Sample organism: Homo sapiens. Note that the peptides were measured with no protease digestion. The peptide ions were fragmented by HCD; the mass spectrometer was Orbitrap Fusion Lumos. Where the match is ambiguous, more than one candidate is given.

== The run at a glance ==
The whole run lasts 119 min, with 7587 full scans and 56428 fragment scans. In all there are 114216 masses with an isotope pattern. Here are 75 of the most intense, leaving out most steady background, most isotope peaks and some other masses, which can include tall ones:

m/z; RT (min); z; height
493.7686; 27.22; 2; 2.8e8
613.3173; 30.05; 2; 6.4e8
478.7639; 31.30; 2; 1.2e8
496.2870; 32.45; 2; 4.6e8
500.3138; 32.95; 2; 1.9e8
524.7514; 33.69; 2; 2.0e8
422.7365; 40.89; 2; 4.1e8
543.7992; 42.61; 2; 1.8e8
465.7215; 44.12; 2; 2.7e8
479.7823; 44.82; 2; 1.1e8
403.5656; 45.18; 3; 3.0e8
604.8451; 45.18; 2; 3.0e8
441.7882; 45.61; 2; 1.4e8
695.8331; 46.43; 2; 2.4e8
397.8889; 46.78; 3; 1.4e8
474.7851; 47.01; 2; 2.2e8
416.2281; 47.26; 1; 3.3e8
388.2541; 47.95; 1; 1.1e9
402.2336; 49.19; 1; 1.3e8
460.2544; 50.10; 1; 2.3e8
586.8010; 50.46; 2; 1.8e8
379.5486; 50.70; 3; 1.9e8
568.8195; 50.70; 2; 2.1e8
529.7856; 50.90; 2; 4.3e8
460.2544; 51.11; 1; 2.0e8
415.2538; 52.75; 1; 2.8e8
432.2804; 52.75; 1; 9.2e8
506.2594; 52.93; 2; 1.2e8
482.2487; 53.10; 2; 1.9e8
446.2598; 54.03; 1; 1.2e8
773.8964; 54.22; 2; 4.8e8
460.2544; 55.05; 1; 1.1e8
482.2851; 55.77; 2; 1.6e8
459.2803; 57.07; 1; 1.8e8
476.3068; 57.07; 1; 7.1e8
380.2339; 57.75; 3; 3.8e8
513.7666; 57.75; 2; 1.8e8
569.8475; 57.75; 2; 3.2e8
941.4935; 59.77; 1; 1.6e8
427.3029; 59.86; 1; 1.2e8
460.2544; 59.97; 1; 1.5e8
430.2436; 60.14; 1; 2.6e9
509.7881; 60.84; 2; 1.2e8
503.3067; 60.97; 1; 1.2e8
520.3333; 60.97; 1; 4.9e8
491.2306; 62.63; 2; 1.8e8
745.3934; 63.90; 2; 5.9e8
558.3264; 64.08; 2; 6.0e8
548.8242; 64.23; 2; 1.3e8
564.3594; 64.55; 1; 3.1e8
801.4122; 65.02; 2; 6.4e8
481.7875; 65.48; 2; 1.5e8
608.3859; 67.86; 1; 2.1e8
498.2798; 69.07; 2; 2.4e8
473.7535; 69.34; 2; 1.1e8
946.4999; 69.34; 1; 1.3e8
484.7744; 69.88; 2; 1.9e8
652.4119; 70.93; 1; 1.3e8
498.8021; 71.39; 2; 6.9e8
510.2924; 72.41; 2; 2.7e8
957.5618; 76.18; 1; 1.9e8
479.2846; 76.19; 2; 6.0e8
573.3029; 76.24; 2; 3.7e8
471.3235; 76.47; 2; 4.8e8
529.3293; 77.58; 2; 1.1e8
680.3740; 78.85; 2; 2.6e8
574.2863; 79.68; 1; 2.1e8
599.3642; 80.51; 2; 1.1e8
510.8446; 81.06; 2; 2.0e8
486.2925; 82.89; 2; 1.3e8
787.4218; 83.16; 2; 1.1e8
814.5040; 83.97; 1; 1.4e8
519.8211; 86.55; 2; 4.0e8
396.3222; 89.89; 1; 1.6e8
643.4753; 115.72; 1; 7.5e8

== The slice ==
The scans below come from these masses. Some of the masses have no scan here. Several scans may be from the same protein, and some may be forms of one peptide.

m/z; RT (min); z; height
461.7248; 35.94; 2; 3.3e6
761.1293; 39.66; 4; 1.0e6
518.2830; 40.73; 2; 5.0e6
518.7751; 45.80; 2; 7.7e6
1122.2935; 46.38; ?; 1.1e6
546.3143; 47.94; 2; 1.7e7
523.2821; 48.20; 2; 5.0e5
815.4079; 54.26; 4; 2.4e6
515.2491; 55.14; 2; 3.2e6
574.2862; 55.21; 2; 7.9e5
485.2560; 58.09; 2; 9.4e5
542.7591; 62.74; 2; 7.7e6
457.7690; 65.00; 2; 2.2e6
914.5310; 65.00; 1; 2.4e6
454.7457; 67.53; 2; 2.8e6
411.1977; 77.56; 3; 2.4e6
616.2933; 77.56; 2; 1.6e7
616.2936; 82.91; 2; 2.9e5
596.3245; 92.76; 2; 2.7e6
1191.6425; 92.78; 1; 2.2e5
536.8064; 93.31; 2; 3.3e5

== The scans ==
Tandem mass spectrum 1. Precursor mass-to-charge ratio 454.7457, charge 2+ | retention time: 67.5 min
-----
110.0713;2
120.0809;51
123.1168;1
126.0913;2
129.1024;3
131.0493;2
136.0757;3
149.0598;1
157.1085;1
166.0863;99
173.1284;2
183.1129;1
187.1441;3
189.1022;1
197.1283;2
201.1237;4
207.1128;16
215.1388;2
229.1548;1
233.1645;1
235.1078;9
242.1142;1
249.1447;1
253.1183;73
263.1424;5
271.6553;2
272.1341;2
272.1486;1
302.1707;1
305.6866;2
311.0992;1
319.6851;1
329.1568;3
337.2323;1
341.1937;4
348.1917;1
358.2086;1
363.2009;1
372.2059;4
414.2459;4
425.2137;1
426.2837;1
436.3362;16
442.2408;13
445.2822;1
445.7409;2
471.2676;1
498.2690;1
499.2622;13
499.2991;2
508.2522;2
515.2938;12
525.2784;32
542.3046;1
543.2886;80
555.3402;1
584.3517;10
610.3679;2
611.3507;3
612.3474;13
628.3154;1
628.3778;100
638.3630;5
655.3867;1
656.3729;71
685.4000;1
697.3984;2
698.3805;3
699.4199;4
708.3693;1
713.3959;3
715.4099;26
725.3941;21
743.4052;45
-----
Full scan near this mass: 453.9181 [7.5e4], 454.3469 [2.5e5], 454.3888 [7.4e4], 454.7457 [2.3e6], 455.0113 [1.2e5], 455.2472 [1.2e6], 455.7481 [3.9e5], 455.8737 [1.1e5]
Ion assignments: y1 +F (166.0863), y2 +S (253.1183), b2 +RD (272.1341), b3 +G (329.1568), b4 +L (442.2408), b5 +T (543.2886), b5 2+ (272.1486), b6 +I (656.3729), b7 +S (743.4052), b7 2+ (372.2059), y2-H2O (235.1078), y3-H2O (348.1917), b4-NH3 (425.2137), b5-H2O (525.2784), b5-H2O 2+ (263.1424), b6-H2O (638.3630), b6-H2O 2+ (319.6851), b7-H2O (725.3941), b7-H2O 2+ (363.2009), a4 (414.2459), a5 (515.2938), a6 (628.3778), a7 (715.4099), precursor-H2O 2+ (445.7409), internal IS-CO (173.1284), internal IS-H2O (183.1129), internal LT-CO (187.1441), internal LT-H2O (197.1283), internal IS (201.1237), internal LT (215.1388), internal TIS (302.1707), imm. F (120.0809)
Peptide candidates: {"RDGLTISF": "99%"}

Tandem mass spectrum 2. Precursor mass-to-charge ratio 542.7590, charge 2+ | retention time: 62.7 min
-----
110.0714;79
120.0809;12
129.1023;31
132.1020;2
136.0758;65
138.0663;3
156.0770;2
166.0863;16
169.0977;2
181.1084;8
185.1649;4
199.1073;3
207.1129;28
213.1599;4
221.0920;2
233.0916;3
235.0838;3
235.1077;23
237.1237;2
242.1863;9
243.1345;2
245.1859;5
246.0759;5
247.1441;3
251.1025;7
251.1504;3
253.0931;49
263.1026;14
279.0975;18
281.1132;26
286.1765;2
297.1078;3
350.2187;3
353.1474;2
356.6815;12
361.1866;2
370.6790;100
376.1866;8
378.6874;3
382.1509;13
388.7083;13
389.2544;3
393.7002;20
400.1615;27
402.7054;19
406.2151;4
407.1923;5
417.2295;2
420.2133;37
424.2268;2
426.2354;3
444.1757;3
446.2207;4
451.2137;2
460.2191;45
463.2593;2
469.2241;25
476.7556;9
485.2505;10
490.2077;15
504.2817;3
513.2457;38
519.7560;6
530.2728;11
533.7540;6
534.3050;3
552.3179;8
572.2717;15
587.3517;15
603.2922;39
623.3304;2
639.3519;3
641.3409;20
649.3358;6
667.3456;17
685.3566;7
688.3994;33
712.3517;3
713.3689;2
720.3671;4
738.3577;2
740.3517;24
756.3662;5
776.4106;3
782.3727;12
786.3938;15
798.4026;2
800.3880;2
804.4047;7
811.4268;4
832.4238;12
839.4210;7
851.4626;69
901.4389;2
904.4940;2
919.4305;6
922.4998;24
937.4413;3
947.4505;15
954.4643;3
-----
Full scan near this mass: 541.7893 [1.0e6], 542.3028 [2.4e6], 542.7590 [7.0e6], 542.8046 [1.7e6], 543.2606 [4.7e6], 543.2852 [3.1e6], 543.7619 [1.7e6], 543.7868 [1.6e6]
Ion assignments: y1 +F (166.0863), y2 +D (281.1132), y3 +Y (444.1757), y4 +K (572.2717), y5 +L (685.3566), y6 +F (832.4238), y7 +D (947.4505), b2 +HD (253.0931), b3 +F (400.1615), b4 +L (513.2457), b5 +K (641.3409), b6 +Y (804.4047), b6 2+ (402.7054), b7 +D (919.4305), b7 2+ (460.2191), y2-H2O (263.1026), y5-H2O (667.3456), b2-H2O (235.0838), b3-H2O (382.1509), b5-H2O (623.3304), b6-H2O (786.3938), b6-H2O 2+ (393.7002), b7-H2O 2+ (451.2137), a4 (485.2505), a6 (776.4106), precursor-H2O 2+ (533.7540), internal LK (242.1863), internal YD-CO (251.1025), internal YD (279.0975), internal DFL (376.1866), internal FLK (389.2544), internal KYD (407.1923), internal DFLK (504.2817), internal FLKY (552.3179), imm. H (110.0714), imm. F (120.0809), imm. Y (136.0758)
Peptide candidates: {"HDFLKYDF": "99%"}
Likely also present: YAYTGRLEL (2+), giving y1 (132.1020), b2 (235.1077), y5 (587.3517), y6 (688.3994), y7 (851.4626), y8 (922.4998), b8 (954.4643)

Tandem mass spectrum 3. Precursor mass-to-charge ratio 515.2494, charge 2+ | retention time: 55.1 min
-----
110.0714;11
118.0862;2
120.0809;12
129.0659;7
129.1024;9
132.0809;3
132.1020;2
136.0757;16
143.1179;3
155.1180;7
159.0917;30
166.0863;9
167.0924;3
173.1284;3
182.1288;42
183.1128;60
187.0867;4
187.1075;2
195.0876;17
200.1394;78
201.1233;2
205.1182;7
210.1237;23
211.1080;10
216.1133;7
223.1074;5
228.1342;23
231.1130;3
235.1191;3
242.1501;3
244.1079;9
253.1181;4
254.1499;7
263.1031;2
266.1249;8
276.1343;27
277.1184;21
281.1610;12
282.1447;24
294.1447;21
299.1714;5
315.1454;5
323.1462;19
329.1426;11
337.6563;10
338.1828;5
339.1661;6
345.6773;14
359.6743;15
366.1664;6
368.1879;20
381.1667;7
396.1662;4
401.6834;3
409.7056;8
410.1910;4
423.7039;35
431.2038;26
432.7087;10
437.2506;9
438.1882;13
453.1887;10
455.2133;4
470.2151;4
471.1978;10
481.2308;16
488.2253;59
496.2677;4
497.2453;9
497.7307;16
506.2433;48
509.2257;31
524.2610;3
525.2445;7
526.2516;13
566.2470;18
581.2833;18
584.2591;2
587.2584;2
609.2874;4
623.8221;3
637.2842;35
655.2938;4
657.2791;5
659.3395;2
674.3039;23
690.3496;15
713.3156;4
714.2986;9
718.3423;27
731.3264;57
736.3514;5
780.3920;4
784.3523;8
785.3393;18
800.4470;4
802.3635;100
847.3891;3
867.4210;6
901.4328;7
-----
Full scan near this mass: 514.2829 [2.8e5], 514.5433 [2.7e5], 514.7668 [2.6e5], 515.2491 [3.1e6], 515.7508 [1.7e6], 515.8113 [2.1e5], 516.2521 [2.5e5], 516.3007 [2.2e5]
Ion assignments: y1 +F (166.0863), y2 +Q (294.1447), y3 +H (431.2038), y4 +G (488.2253), y5 +W (674.3039), y5 2+ (337.6563), y6 +G (731.3264), y6 2+ (366.1664), y7 +A (802.3635), y7 2+ (401.6834), y8 +V (901.4328), b2 +QV (228.1342), b3 +A (299.1714), b7 (736.3514), b8 2+ +Q (432.7087), y2-H2O (276.1343), y2-NH3 (277.1184), y4-H2O (470.2151), y4-NH3 (471.1978), y5-NH3 (657.2791), y5-NH3 2+ (329.1426), y6-NH3 (714.2986), y7-NH3 (785.3393), b2-H2O (210.1237), b2-NH3 (211.1080), b3-H2O (281.1610), b3-NH3 (282.1447), b4-H2O (338.1828), b4-NH3 (339.1661), b5-H2O (524.2610), b5-NH3 (525.2445), b6-H2O (581.2833), b7-H2O (718.3423), b7-H2O 2+ (359.6743), b8-NH3 (847.3891), b8-H2O 2+ (423.7039), a2 (200.1394), precursor-H2O 2+ (506.2433), internal AG (129.0659), internal GH-CO (167.0924), internal GH (195.0876), internal GW-CO (216.1133), internal GW (244.1079), internal HQ (266.1249), internal AGW (315.1454), internal GHQ (323.1462), internal WGH (381.1667), internal GWGH (438.1882), internal WGHQ (509.2257), imm. H (110.0714), imm. F (120.0809), imm. W (159.0917)
Peptide candidates: {"QVAGWGHQF": "99%"}

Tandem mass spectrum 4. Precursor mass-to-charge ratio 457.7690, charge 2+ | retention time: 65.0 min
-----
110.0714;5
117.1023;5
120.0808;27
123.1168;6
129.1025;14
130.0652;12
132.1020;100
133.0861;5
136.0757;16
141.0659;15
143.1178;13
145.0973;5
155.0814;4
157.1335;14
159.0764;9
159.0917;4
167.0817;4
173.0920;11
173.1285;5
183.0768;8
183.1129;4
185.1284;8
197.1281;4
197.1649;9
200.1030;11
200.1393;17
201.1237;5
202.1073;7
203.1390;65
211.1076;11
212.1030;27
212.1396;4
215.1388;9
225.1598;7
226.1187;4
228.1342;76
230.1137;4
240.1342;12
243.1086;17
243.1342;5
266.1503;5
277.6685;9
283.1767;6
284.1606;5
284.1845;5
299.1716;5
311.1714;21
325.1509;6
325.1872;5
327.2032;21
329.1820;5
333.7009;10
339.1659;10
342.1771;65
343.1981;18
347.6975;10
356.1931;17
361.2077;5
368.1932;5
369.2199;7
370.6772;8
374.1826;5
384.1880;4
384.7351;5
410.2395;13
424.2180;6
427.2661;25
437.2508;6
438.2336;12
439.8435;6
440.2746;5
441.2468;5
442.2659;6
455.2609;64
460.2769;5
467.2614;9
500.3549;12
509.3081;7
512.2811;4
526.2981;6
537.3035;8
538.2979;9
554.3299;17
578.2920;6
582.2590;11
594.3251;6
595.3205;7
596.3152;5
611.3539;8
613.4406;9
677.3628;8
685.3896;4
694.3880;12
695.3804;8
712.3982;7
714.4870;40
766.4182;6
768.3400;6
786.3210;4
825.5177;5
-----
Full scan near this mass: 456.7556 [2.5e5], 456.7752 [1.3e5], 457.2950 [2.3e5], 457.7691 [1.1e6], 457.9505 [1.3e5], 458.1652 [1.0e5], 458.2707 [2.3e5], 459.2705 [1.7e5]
Ion assignments: y1 +L (132.1020), y2 +A (203.1390), y4 +GT (361.2077), y5 +V (460.2769), b2 +VQ (228.1342), b3 +N (342.1771), b4 +I (455.2609), b5 +V (554.3299), b6 +G (611.3539), b7 +T (712.3982), y2-H2O (185.1284), y4-H2O (343.1981), y5-H2O (442.2659), b2-NH3 (211.1076), b3-NH3 (325.1509), b4-H2O (437.2508), b4-NH3 (438.2336), b5-NH3 (537.3035), b6-NH3 (594.3251), b7-H2O (694.3880), a2 (200.1393), a4 (427.2661), internal GT-H2O (141.0659), internal TA-CO (145.0973), internal TA-H2O (155.0814), internal GT (159.0764), internal TA (173.0920), internal GTA-H2O (212.1030), internal GTA (230.1137), internal QN (243.1086), internal NIV (327.2032), internal VGTA (329.1820), internal QNI (356.1931)
Peptide candidates: {"VQNIVGTAL": "98%"}

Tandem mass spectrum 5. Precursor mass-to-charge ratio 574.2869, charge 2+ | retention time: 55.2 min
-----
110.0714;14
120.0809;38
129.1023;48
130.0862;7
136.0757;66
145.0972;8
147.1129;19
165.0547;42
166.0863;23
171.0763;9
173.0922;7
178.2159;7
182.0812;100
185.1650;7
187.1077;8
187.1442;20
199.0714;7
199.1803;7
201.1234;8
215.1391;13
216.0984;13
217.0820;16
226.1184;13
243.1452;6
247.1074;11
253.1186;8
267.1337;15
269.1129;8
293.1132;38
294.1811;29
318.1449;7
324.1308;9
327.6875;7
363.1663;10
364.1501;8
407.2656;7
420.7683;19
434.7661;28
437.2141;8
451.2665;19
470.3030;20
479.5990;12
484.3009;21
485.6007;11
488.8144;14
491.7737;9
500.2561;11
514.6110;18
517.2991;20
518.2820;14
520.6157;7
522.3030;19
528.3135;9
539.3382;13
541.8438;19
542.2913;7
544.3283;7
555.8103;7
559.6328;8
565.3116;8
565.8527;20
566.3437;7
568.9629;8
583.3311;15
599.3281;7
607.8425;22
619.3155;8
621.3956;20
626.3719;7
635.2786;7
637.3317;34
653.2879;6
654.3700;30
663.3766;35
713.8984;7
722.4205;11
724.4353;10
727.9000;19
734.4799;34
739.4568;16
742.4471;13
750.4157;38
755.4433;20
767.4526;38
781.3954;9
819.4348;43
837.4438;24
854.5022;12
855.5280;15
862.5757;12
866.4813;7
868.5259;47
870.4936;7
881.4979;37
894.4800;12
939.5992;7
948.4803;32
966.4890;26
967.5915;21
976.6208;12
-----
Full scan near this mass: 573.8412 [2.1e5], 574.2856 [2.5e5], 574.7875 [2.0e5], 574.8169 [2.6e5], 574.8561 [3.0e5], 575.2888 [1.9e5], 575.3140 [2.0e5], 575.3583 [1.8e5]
Ion assignments: y1 +Y (182.0812), b2 +TL (215.1391), b4 +VH (451.2665), b5 +A (522.3030), b6 +D (637.3317), b7 +L (750.4157), b8 +S (837.4438), b9 +E (966.4890), y2-H2O (293.1132), b6-H2O (619.3155), b8-H2O (819.4348), b9-H2O (948.4803), a2 (187.1442), a7 (722.4205), internal HAD (324.1308), internal HADL (437.2141), imm. H (110.0714), imm. Y (136.0757)
Peptide candidates: {"TLVHADLSEY": "99%"}

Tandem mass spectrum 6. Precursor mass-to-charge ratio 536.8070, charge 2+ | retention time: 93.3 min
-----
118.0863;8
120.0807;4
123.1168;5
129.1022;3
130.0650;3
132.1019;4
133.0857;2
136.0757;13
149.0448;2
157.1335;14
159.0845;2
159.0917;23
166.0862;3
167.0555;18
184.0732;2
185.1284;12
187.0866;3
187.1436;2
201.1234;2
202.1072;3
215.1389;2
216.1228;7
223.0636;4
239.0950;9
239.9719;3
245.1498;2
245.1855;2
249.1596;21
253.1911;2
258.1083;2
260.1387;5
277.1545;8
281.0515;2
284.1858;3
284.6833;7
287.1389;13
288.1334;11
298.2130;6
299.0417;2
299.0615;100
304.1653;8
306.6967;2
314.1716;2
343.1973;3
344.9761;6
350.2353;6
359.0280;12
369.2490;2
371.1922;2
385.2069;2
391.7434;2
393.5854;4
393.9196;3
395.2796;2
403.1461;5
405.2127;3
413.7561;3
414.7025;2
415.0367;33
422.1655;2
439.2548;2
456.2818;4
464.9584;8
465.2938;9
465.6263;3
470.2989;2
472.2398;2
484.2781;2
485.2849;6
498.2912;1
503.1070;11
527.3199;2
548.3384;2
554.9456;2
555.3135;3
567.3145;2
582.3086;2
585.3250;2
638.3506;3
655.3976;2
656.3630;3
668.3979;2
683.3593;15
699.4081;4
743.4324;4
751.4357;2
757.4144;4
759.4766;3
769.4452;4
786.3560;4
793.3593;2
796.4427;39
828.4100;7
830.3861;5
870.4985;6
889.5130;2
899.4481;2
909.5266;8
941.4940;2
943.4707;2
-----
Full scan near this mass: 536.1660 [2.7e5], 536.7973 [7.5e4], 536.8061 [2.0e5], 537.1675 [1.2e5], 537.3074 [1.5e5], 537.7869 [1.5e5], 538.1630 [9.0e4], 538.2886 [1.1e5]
Ion assignments: y1 +V (118.0863), y2 +W (304.1653), y3 +T (405.2127), b2 +AL (185.1284), b3 +L (298.2130), b4 +A (369.2490), b5 +E (498.2912), b6 +G (555.3135), b7 +I (668.3979), b8 +T (769.4452), b8-H2O (751.4357), a2 (157.1335), a5 (470.2989), a6 (527.3199), imm. W (159.0917)
Peptide candidates: {"ALLAEGITWV": "90%"}

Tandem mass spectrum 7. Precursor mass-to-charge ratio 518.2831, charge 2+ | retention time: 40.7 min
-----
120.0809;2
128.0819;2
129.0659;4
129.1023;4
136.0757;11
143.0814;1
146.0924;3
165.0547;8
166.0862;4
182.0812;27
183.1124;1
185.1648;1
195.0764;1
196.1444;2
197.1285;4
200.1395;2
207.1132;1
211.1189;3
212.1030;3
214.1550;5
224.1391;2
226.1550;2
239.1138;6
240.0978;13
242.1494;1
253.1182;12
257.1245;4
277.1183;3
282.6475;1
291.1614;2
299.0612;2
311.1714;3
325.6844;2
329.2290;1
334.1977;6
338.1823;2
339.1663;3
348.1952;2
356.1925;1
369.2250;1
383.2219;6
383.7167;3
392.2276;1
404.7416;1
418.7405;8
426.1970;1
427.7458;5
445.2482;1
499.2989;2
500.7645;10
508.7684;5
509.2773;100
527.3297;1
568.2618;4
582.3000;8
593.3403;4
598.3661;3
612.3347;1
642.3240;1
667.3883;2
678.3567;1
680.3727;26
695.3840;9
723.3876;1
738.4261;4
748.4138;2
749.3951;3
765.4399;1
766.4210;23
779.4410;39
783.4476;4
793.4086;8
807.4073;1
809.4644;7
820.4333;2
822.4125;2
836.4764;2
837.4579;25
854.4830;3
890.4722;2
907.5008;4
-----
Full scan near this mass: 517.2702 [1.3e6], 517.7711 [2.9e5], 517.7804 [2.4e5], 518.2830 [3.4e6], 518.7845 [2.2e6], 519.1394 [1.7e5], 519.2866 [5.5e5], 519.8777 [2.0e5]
Ion assignments: y1 +Y (182.0812), y2 +A (253.1182), y5 +RIA (593.3403), y6 +S (680.3727), y7 +V (779.4410), y8 +Q (907.5008), b2 +QQ (257.1245), b3 +V (356.1925), b7 (783.4476), b7 2+ (392.2276), b8 +A (854.4830), b8 2+ (427.7458), y8-NH3 (890.4722), y8-H2O 2+ (445.2482), b2-H2O (239.1138), b2-NH3 (240.0978), b3-H2O (338.1823), b3-NH3 (339.1663), b4-NH3 (426.1970), b5-NH3 (582.3000), b5-H2O 2+ (291.1614), b6-NH3 (695.3840), b6-NH3 2+ (348.1952), b7-H2O (765.4399), b7-NH3 (766.4210), b7-H2O 2+ (383.2219), b7-NH3 2+ (383.7167), b8-H2O (836.4764), b8-NH3 (837.4579), b8-H2O 2+ (418.7405), precursor-H2O 2+ (509.2773), internal AA (143.0814), imm. Y (136.0757)
Peptide candidates: {"QQVSRIAAY": "99%"}

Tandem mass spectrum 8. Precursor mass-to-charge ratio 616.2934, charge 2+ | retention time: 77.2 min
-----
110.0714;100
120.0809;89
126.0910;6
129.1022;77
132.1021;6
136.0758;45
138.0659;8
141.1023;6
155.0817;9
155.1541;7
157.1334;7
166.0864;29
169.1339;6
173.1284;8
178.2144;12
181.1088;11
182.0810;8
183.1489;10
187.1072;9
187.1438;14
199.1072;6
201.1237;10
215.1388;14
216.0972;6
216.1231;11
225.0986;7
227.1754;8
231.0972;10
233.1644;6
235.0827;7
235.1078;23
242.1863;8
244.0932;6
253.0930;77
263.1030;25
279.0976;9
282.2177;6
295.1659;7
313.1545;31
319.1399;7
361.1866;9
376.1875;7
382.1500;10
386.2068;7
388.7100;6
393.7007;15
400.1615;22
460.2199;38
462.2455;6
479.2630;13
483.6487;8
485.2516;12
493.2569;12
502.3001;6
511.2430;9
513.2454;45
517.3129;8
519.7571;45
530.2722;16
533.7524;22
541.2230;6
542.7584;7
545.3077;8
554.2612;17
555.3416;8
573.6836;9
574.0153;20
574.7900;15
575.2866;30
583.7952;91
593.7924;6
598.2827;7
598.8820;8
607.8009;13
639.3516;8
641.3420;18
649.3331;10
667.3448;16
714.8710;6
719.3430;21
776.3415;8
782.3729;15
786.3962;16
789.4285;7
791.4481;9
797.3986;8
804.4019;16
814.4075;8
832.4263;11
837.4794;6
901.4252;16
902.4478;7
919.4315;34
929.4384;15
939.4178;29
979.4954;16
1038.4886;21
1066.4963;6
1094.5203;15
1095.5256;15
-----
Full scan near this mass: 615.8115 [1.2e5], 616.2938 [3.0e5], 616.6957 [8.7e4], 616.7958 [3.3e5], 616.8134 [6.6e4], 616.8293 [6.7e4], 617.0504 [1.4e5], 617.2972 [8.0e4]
Against scan 2, the neutral mass is about 147.07 Da heavier. Shared peaks include scan 2's b2, b3, b4, b5, b6, b7, b7 2+ and y1. Moved by the same mass: that scan's y4 to 719.3430 (y5 here), y5 to 832.4263 (y6 here), y6 to 979.4954 (y7 here), y7 to 1094.5203 (y8 here).
Ion assignments: y1 +F (166.0864), y2 +F (313.1545), y5 +KYD (719.3430), y6 +L (832.4263), y7 +F (979.4954), y8 +D (1094.5203), b2 +HD (253.0930), b3 +F (400.1615), b4 +L (513.2454), b5 +K (641.3420), b6 +Y (804.4019), b7 +D (919.4315), b7 2+ (460.2199), b8 +F (1066.4963), b8 2+ (533.7524), y6-H2O (814.4075), b2-H2O (235.0827), b3-H2O (382.1500), b6-H2O (786.3962), b6-H2O 2+ (393.7007), b7-H2O (901.4252), a2 (225.0986), a4 (485.2516), internal DF-CO (235.1078), internal LK (242.1863), internal DF (263.1030), internal YD (279.0976), internal DFL (376.1875), internal KYDF (554.2612), imm. H (110.0714), imm. F (120.0809), imm. Y (136.0758), y8 13C (1095.5256)
Peptide candidates: {"HDFLKYDFF": "99%"}

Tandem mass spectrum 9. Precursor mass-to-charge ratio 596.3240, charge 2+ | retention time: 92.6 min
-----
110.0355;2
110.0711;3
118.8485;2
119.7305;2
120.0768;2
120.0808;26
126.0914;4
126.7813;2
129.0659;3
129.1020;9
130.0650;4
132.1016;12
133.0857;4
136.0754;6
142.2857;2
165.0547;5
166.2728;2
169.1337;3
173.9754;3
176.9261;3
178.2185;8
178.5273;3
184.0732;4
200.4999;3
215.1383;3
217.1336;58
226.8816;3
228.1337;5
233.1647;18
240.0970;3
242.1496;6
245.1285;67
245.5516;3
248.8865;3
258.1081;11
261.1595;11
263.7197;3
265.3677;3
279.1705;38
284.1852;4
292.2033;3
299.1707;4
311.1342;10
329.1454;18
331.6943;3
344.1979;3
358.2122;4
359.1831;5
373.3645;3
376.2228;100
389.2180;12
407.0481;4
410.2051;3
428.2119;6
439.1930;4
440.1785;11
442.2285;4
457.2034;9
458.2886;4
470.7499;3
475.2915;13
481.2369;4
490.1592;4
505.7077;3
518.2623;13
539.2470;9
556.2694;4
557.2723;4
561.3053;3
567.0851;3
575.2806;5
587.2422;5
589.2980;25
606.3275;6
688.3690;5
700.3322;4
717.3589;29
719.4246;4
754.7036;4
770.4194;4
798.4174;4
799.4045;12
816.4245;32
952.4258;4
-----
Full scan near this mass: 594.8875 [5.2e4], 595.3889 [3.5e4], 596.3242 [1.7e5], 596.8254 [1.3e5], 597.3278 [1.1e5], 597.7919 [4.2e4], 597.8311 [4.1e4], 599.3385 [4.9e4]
Ion assignments: y1 +L (132.1016), y2 +F (279.1705), y3 +P (376.2228), y4 +V (475.2915), b2 +FL (261.1595), b3 +Q (389.2180), b4 +E (518.2623), b5 +A (589.2980), b6 +Q (717.3589), b7 +V (816.4245), y3-H2O (358.2122), b6-NH3 (700.3322), b7-H2O (798.4174), b7-NH3 (799.4045), a2 (233.1647), a5 (561.3053), internal PF-CO (217.1336), internal QV (228.1337), internal QE-H2O (240.0970), internal LQ (242.1496), internal PF (245.1285), internal QE (258.1081), internal AQV (299.1707), internal QEA-H2O (311.1342), internal QEA (329.1454), internal VPF (344.1979), internal EAQV (428.2119), internal LQEA (442.2285), internal QEAQ (457.2034), imm. F (120.0808)
Peptide candidates: {"FLQEAQVPFL": "99%"}

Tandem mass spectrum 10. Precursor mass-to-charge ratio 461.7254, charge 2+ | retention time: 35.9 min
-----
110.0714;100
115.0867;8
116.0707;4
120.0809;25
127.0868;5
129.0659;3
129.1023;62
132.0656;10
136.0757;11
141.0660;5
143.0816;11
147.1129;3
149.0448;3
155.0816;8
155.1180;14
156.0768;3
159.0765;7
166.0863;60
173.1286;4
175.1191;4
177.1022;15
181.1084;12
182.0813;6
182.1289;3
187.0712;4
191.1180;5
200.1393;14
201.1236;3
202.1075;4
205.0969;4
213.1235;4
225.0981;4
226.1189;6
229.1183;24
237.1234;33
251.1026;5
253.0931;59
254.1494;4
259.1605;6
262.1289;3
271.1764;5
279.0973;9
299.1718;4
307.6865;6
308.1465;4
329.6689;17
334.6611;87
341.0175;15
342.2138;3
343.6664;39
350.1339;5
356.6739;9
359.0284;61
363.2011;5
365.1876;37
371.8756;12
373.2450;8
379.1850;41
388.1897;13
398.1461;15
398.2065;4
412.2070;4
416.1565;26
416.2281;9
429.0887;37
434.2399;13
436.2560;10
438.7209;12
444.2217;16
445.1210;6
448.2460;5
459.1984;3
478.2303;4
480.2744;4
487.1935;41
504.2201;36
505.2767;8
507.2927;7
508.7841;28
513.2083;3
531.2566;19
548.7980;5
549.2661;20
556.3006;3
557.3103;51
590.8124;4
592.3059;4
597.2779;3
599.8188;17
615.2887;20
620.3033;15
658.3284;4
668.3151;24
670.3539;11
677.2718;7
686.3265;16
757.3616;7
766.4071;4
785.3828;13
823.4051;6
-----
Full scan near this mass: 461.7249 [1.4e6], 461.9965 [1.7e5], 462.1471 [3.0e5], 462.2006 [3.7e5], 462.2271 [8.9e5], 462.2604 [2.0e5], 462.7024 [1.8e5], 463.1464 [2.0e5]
Ion assignments: y1 +F (166.0863), y2 +A (237.1234), y4 +KA (436.2560), y5 +A (507.2927), y5 2+ (254.1494), y6 +Y (670.3539), y7 +D (785.3828), b2 +HD (253.0931), b3 +Y (416.1565), b4 +A (487.1935), b5 +K (615.2887), b5 2+ (308.1465), b6 +A (686.3265), b6 2+ (343.6664), b7 +A (757.3616), b7 2+ (379.1850), b3-H2O (398.1461), b5-H2O (597.2779), b6-H2O (668.3151), b6-H2O 2+ (334.6611), a2 (225.0981), a4 (459.1984), a6 (658.3284), internal AA-CO (115.0867), internal AA (143.0816), internal AK (200.1393), internal DY-CO (251.1026), internal AKA (271.1764), internal DY (279.0973), internal AKAA (342.2138), internal DYA (350.1339), internal YAK (363.2011), internal YAKA (434.2399), internal DYAK (478.2303), imm. H (110.0714), imm. F (120.0809), imm. Y (136.0757)
Peptide candidates: {"HDYAKAAF": "99%"}

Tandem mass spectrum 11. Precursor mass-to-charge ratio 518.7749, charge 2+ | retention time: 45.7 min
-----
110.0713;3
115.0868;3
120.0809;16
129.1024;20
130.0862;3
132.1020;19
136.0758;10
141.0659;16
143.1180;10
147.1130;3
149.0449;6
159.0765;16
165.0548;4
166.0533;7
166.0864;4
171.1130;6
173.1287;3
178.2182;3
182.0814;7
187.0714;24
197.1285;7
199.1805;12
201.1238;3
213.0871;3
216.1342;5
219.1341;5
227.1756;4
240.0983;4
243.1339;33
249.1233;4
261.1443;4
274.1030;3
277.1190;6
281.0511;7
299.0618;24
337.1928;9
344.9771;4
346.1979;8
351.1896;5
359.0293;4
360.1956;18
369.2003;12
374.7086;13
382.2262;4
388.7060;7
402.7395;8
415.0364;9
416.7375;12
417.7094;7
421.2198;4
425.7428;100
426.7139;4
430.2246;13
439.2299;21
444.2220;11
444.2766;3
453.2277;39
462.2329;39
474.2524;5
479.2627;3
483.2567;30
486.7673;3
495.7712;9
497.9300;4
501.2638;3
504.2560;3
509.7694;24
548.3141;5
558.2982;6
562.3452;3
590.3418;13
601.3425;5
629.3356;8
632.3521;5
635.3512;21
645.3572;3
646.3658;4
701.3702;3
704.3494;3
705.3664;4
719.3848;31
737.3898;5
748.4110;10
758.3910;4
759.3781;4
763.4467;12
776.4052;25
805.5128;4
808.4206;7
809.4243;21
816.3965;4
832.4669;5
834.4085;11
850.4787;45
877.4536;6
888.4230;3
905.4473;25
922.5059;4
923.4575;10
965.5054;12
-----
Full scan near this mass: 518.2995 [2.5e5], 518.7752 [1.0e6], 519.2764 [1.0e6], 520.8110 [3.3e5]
Ion assignments: y1 +L (132.1020), y2 +E (261.1443), y5 +RAF (635.3512), y6 +K (763.4467), y6 2+ (382.2262), y7 +S (850.4787), y7 2+ (425.7428), y8 +D (965.5054), y8 2+ (483.2567), b2 +AD (187.0714), b3 +S (274.1030), b5 +KR (558.2982), b6 +A (629.3356), b7 +F (776.4052), b7 2+ (388.7060), b8 +E (905.4473), b8 2+ (453.2277), y2-H2O (243.1339), y7-H2O (832.4669), y7-H2O 2+ (416.7375), y8-H2O 2+ (474.2524), b7-H2O (758.3910), b7-NH3 (759.3781), b8-NH3 (888.4230), b8-H2O 2+ (444.2220), a2 (159.0765), a6 (601.3425), a7 (748.4110), a8 (877.4536), precursor-H2O 2+ (509.7694), internal SK (216.1342), internal FE-CO (249.1233), internal FE (277.1190), internal RAFE (504.2560), imm. F (120.0809)
Peptide candidates: {"ADSKRAFEL": "99%"}

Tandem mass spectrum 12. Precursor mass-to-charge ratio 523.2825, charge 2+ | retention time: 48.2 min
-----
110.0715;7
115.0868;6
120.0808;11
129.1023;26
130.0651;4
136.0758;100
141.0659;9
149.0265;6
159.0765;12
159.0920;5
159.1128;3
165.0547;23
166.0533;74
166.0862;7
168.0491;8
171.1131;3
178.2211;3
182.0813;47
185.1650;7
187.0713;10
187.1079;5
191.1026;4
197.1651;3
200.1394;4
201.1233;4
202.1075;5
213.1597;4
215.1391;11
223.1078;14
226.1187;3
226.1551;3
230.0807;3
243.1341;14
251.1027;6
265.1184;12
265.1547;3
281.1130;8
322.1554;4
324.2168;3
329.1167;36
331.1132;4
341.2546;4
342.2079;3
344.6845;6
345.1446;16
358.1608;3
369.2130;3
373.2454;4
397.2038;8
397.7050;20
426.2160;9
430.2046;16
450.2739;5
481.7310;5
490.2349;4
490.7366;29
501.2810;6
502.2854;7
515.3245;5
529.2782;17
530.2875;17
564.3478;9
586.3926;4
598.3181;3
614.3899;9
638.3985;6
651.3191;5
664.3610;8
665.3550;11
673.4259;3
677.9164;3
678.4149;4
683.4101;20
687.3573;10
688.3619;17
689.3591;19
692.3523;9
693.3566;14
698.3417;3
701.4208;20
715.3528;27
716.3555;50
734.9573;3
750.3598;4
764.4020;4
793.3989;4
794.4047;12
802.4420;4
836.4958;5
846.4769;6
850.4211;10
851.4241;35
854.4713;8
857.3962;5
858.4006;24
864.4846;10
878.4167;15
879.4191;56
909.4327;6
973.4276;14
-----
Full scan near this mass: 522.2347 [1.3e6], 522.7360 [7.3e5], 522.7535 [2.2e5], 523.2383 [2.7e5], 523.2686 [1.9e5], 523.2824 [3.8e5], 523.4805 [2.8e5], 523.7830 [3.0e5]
Ion assignments: y1 +Y (182.0813), y2 +Y (345.1446), b3 +KVI (341.2546), b5 +SS (515.3245), b6 +V (614.3899), b7 +S (701.4208), b8 +Y (864.4846), b7-H2O (683.4101), b7-H2O 2+ (342.2079), b8-H2O (846.4769), a6 (586.3926), a7 (673.4259), imm. Y (136.0758)
Peptide candidates: {"KVISSVSYY": "99%"}
Likely also present: ADSRVWYM(+15.99) (2+), giving y1 (166.0533), b2 (187.0713), y2 (329.1167), b4 (430.2046), b5 (529.2782), b6 (715.3528), y6 (857.3962), b7 (878.4167)

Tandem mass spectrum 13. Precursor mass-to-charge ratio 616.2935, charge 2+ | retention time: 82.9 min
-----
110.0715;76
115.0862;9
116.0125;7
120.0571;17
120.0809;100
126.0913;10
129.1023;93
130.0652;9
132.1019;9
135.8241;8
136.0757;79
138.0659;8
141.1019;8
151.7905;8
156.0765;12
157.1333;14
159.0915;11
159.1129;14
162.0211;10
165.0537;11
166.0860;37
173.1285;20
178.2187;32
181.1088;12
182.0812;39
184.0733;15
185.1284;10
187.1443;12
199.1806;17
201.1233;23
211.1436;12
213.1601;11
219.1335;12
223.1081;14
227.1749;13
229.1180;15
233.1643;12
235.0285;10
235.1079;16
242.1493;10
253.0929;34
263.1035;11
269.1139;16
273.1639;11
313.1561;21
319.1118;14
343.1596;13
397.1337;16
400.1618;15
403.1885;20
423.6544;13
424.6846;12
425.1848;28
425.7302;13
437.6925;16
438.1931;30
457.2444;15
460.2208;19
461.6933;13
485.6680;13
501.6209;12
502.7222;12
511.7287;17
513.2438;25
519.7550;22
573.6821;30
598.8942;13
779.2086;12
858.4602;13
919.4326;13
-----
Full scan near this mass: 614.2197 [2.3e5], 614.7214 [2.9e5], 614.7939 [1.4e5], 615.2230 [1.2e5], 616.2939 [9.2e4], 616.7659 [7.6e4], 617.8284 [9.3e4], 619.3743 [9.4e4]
The same precursor as scan 8, but 6 min later. The peaks in common include scan 8's b2, b3, b4, b7, b7 2+, y1 and y2.
Ion assignments: y1 +F (166.0860), y2 +F (313.1561), b2 +HD (253.0929), b3 +F (400.1618), b4 +L (513.2438), b7 +KYD (919.4326), b7 2+ (460.2208), imm. H (110.0715), imm. F (120.0809), imm. Y (136.0757)
Peptide candidates: {"HDFLKYDFF": "99%"}

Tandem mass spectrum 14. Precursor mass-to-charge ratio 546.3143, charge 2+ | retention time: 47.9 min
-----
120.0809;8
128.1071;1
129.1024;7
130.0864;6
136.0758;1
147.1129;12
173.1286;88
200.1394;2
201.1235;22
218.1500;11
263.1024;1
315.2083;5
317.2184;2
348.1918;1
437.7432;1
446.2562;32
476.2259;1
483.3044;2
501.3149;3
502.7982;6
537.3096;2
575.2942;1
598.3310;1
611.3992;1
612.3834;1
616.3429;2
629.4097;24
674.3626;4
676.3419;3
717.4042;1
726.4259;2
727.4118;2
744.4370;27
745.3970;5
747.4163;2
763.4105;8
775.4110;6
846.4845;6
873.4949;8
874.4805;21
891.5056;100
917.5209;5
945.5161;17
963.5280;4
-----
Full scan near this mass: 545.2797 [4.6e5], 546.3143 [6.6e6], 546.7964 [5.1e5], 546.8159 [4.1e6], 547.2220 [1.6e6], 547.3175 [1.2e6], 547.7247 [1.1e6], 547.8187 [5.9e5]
Ion assignments: y1 +K (147.1129), y2 +A (218.1500), y3 +V (317.2184), y6 +GRV (629.4097), y6 2+ (315.2083), y7 +D (744.4370), y8 +F (891.5056), y8 2+ (446.2562), y9 2+ +I (502.7982), b2 +SI (201.1235), b3 +F (348.1918), b6 +DGR (676.3419), b7 +V (775.4110), b8 +V (874.4805), b8 2+ (437.7432), b9 +A (945.5161), y1-H2O (129.1024), y1-NH3 (130.0864), y2-H2O (200.1394), y6-NH3 (612.3834), y7-H2O (726.4259), y7-NH3 (727.4118), y8-H2O (873.4949), a2 (173.1286), a7 (747.4163), a8 (846.4845), a9 (917.5209), precursor-H2O 2+ (537.3096), internal FD (263.1024), internal FDGR (476.2259), imm. F (120.0809)
Peptide candidates: {"SIFDGRVVAK": "99%"}

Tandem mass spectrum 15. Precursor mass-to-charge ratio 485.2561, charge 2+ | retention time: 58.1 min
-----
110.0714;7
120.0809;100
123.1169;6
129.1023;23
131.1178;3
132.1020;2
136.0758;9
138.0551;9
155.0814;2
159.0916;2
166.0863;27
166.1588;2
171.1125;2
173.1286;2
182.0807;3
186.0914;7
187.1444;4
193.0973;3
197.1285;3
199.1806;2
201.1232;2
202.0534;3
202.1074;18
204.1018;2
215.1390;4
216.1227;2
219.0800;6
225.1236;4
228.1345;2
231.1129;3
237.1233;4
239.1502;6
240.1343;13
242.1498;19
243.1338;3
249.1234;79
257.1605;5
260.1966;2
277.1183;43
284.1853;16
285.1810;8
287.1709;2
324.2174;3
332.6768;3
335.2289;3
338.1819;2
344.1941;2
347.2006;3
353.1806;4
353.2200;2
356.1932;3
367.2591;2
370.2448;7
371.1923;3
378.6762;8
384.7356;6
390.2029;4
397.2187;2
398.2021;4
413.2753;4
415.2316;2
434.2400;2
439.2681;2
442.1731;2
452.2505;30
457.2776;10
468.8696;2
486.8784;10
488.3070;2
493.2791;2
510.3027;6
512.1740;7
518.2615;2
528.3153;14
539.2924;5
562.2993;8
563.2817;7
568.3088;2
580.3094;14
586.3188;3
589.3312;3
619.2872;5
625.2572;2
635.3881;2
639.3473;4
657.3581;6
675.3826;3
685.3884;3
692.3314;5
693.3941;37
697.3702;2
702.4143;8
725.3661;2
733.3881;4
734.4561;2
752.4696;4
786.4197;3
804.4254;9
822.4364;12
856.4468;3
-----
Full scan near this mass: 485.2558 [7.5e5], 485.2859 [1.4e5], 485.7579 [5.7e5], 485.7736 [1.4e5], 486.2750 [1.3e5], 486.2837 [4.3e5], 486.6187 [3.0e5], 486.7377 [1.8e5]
Ion assignments: y1 +F (166.0863), y2 +A (237.1233), y4 +KS (452.2505), y5 +Q (580.3094), y6 +L (693.3941), y6 2+ (347.2006), y7 +E (822.4364), b2 +FE (277.1183), b3 +L (390.2029), b4 +Q (518.2615), b6 +KS (733.3881), b7 +A (804.4254), y4-H2O (434.2400), y5-H2O (562.2993), y5-NH3 (563.2817), y6-H2O (675.3826), b7-H2O (786.4197), a2 (249.1234), internal EL-CO (215.1390), internal EL-H2O (225.1236), internal LQ (242.1498), internal EL (243.1338), internal QK (257.1605), internal KSA (287.1709), internal QKS (344.1941), internal ELQ-H2O (353.1806), internal LQK (370.2448), internal ELQ (371.1923), internal QKSA (415.2316), internal LQKS (457.2776), imm. F (120.0809)
Peptide candidates: {"FELQKSAF": "99%"}

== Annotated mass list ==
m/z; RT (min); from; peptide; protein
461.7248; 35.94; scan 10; HDYAKAAF; EMC2
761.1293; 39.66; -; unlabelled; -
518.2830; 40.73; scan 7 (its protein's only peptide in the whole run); QQVSRIAAY; LAMTOR1 (rests on one peptide)
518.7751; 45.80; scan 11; ADSKRAFEL; FLOT2
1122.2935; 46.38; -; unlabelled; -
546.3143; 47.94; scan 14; SIFDGRVVAK; TMCO1
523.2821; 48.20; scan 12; KVISSVSYY; USP9X (or a close relative)
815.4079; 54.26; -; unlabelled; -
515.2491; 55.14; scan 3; QVAGWGHQF; F12
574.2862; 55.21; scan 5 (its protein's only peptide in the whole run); TLVHADLSEY; RIOK3 (rests on one peptide)
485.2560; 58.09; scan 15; FELQKSAF; FLOT2
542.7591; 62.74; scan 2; HDFLKYDF; SURF4
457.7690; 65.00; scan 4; VQNIVGTAL; SURF4
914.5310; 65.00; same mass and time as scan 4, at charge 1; VQNIVGTAL; SURF4
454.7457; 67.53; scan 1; RDGLTISF; USP9X (or a close relative)
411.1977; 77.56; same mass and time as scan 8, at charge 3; HDFLKYDFF; SURF4
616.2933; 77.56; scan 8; HDFLKYDFF; SURF4
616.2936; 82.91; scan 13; HDFLKYDFF; SURF4
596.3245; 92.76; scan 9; FLQEAQVPFL; F12
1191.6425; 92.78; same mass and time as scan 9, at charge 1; FLQEAQVPFL; F12
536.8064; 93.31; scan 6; ALLAEGITWV; TMCO1

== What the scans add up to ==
- Scans 1 and 12: 2 peptides of Ubiquitin carboxyl-terminal hydrolase 9X (USP9X, Q93008). These scans cover residues 121-128 and 360-368 of its 2554 residues. Each could also come from a close relative.
- Scans 2, 4, 8 and 13: 3 peptides of Surfeit locus protein 4 (SURF4, O15260). These scans cover residues 183-191 and 232-240 of its 269 residues.
- Scans 3 and 9: 2 peptides of Coagulation factor XII (F12, P00748). These scans cover residues 501-509 and 518-527 of its 615 residues.
- Scans 6 and 14: 2 peptides of Calcium load-activated calcium channel (TMCO1, Q9UM00). These scans cover residues 70-79 and 158-167 of its 239 residues.
- Scans 11 and 15: 2 peptides of Flotillin-2 (FLOT2, Q14254). These scans cover residues 213-226 of its 428 residues.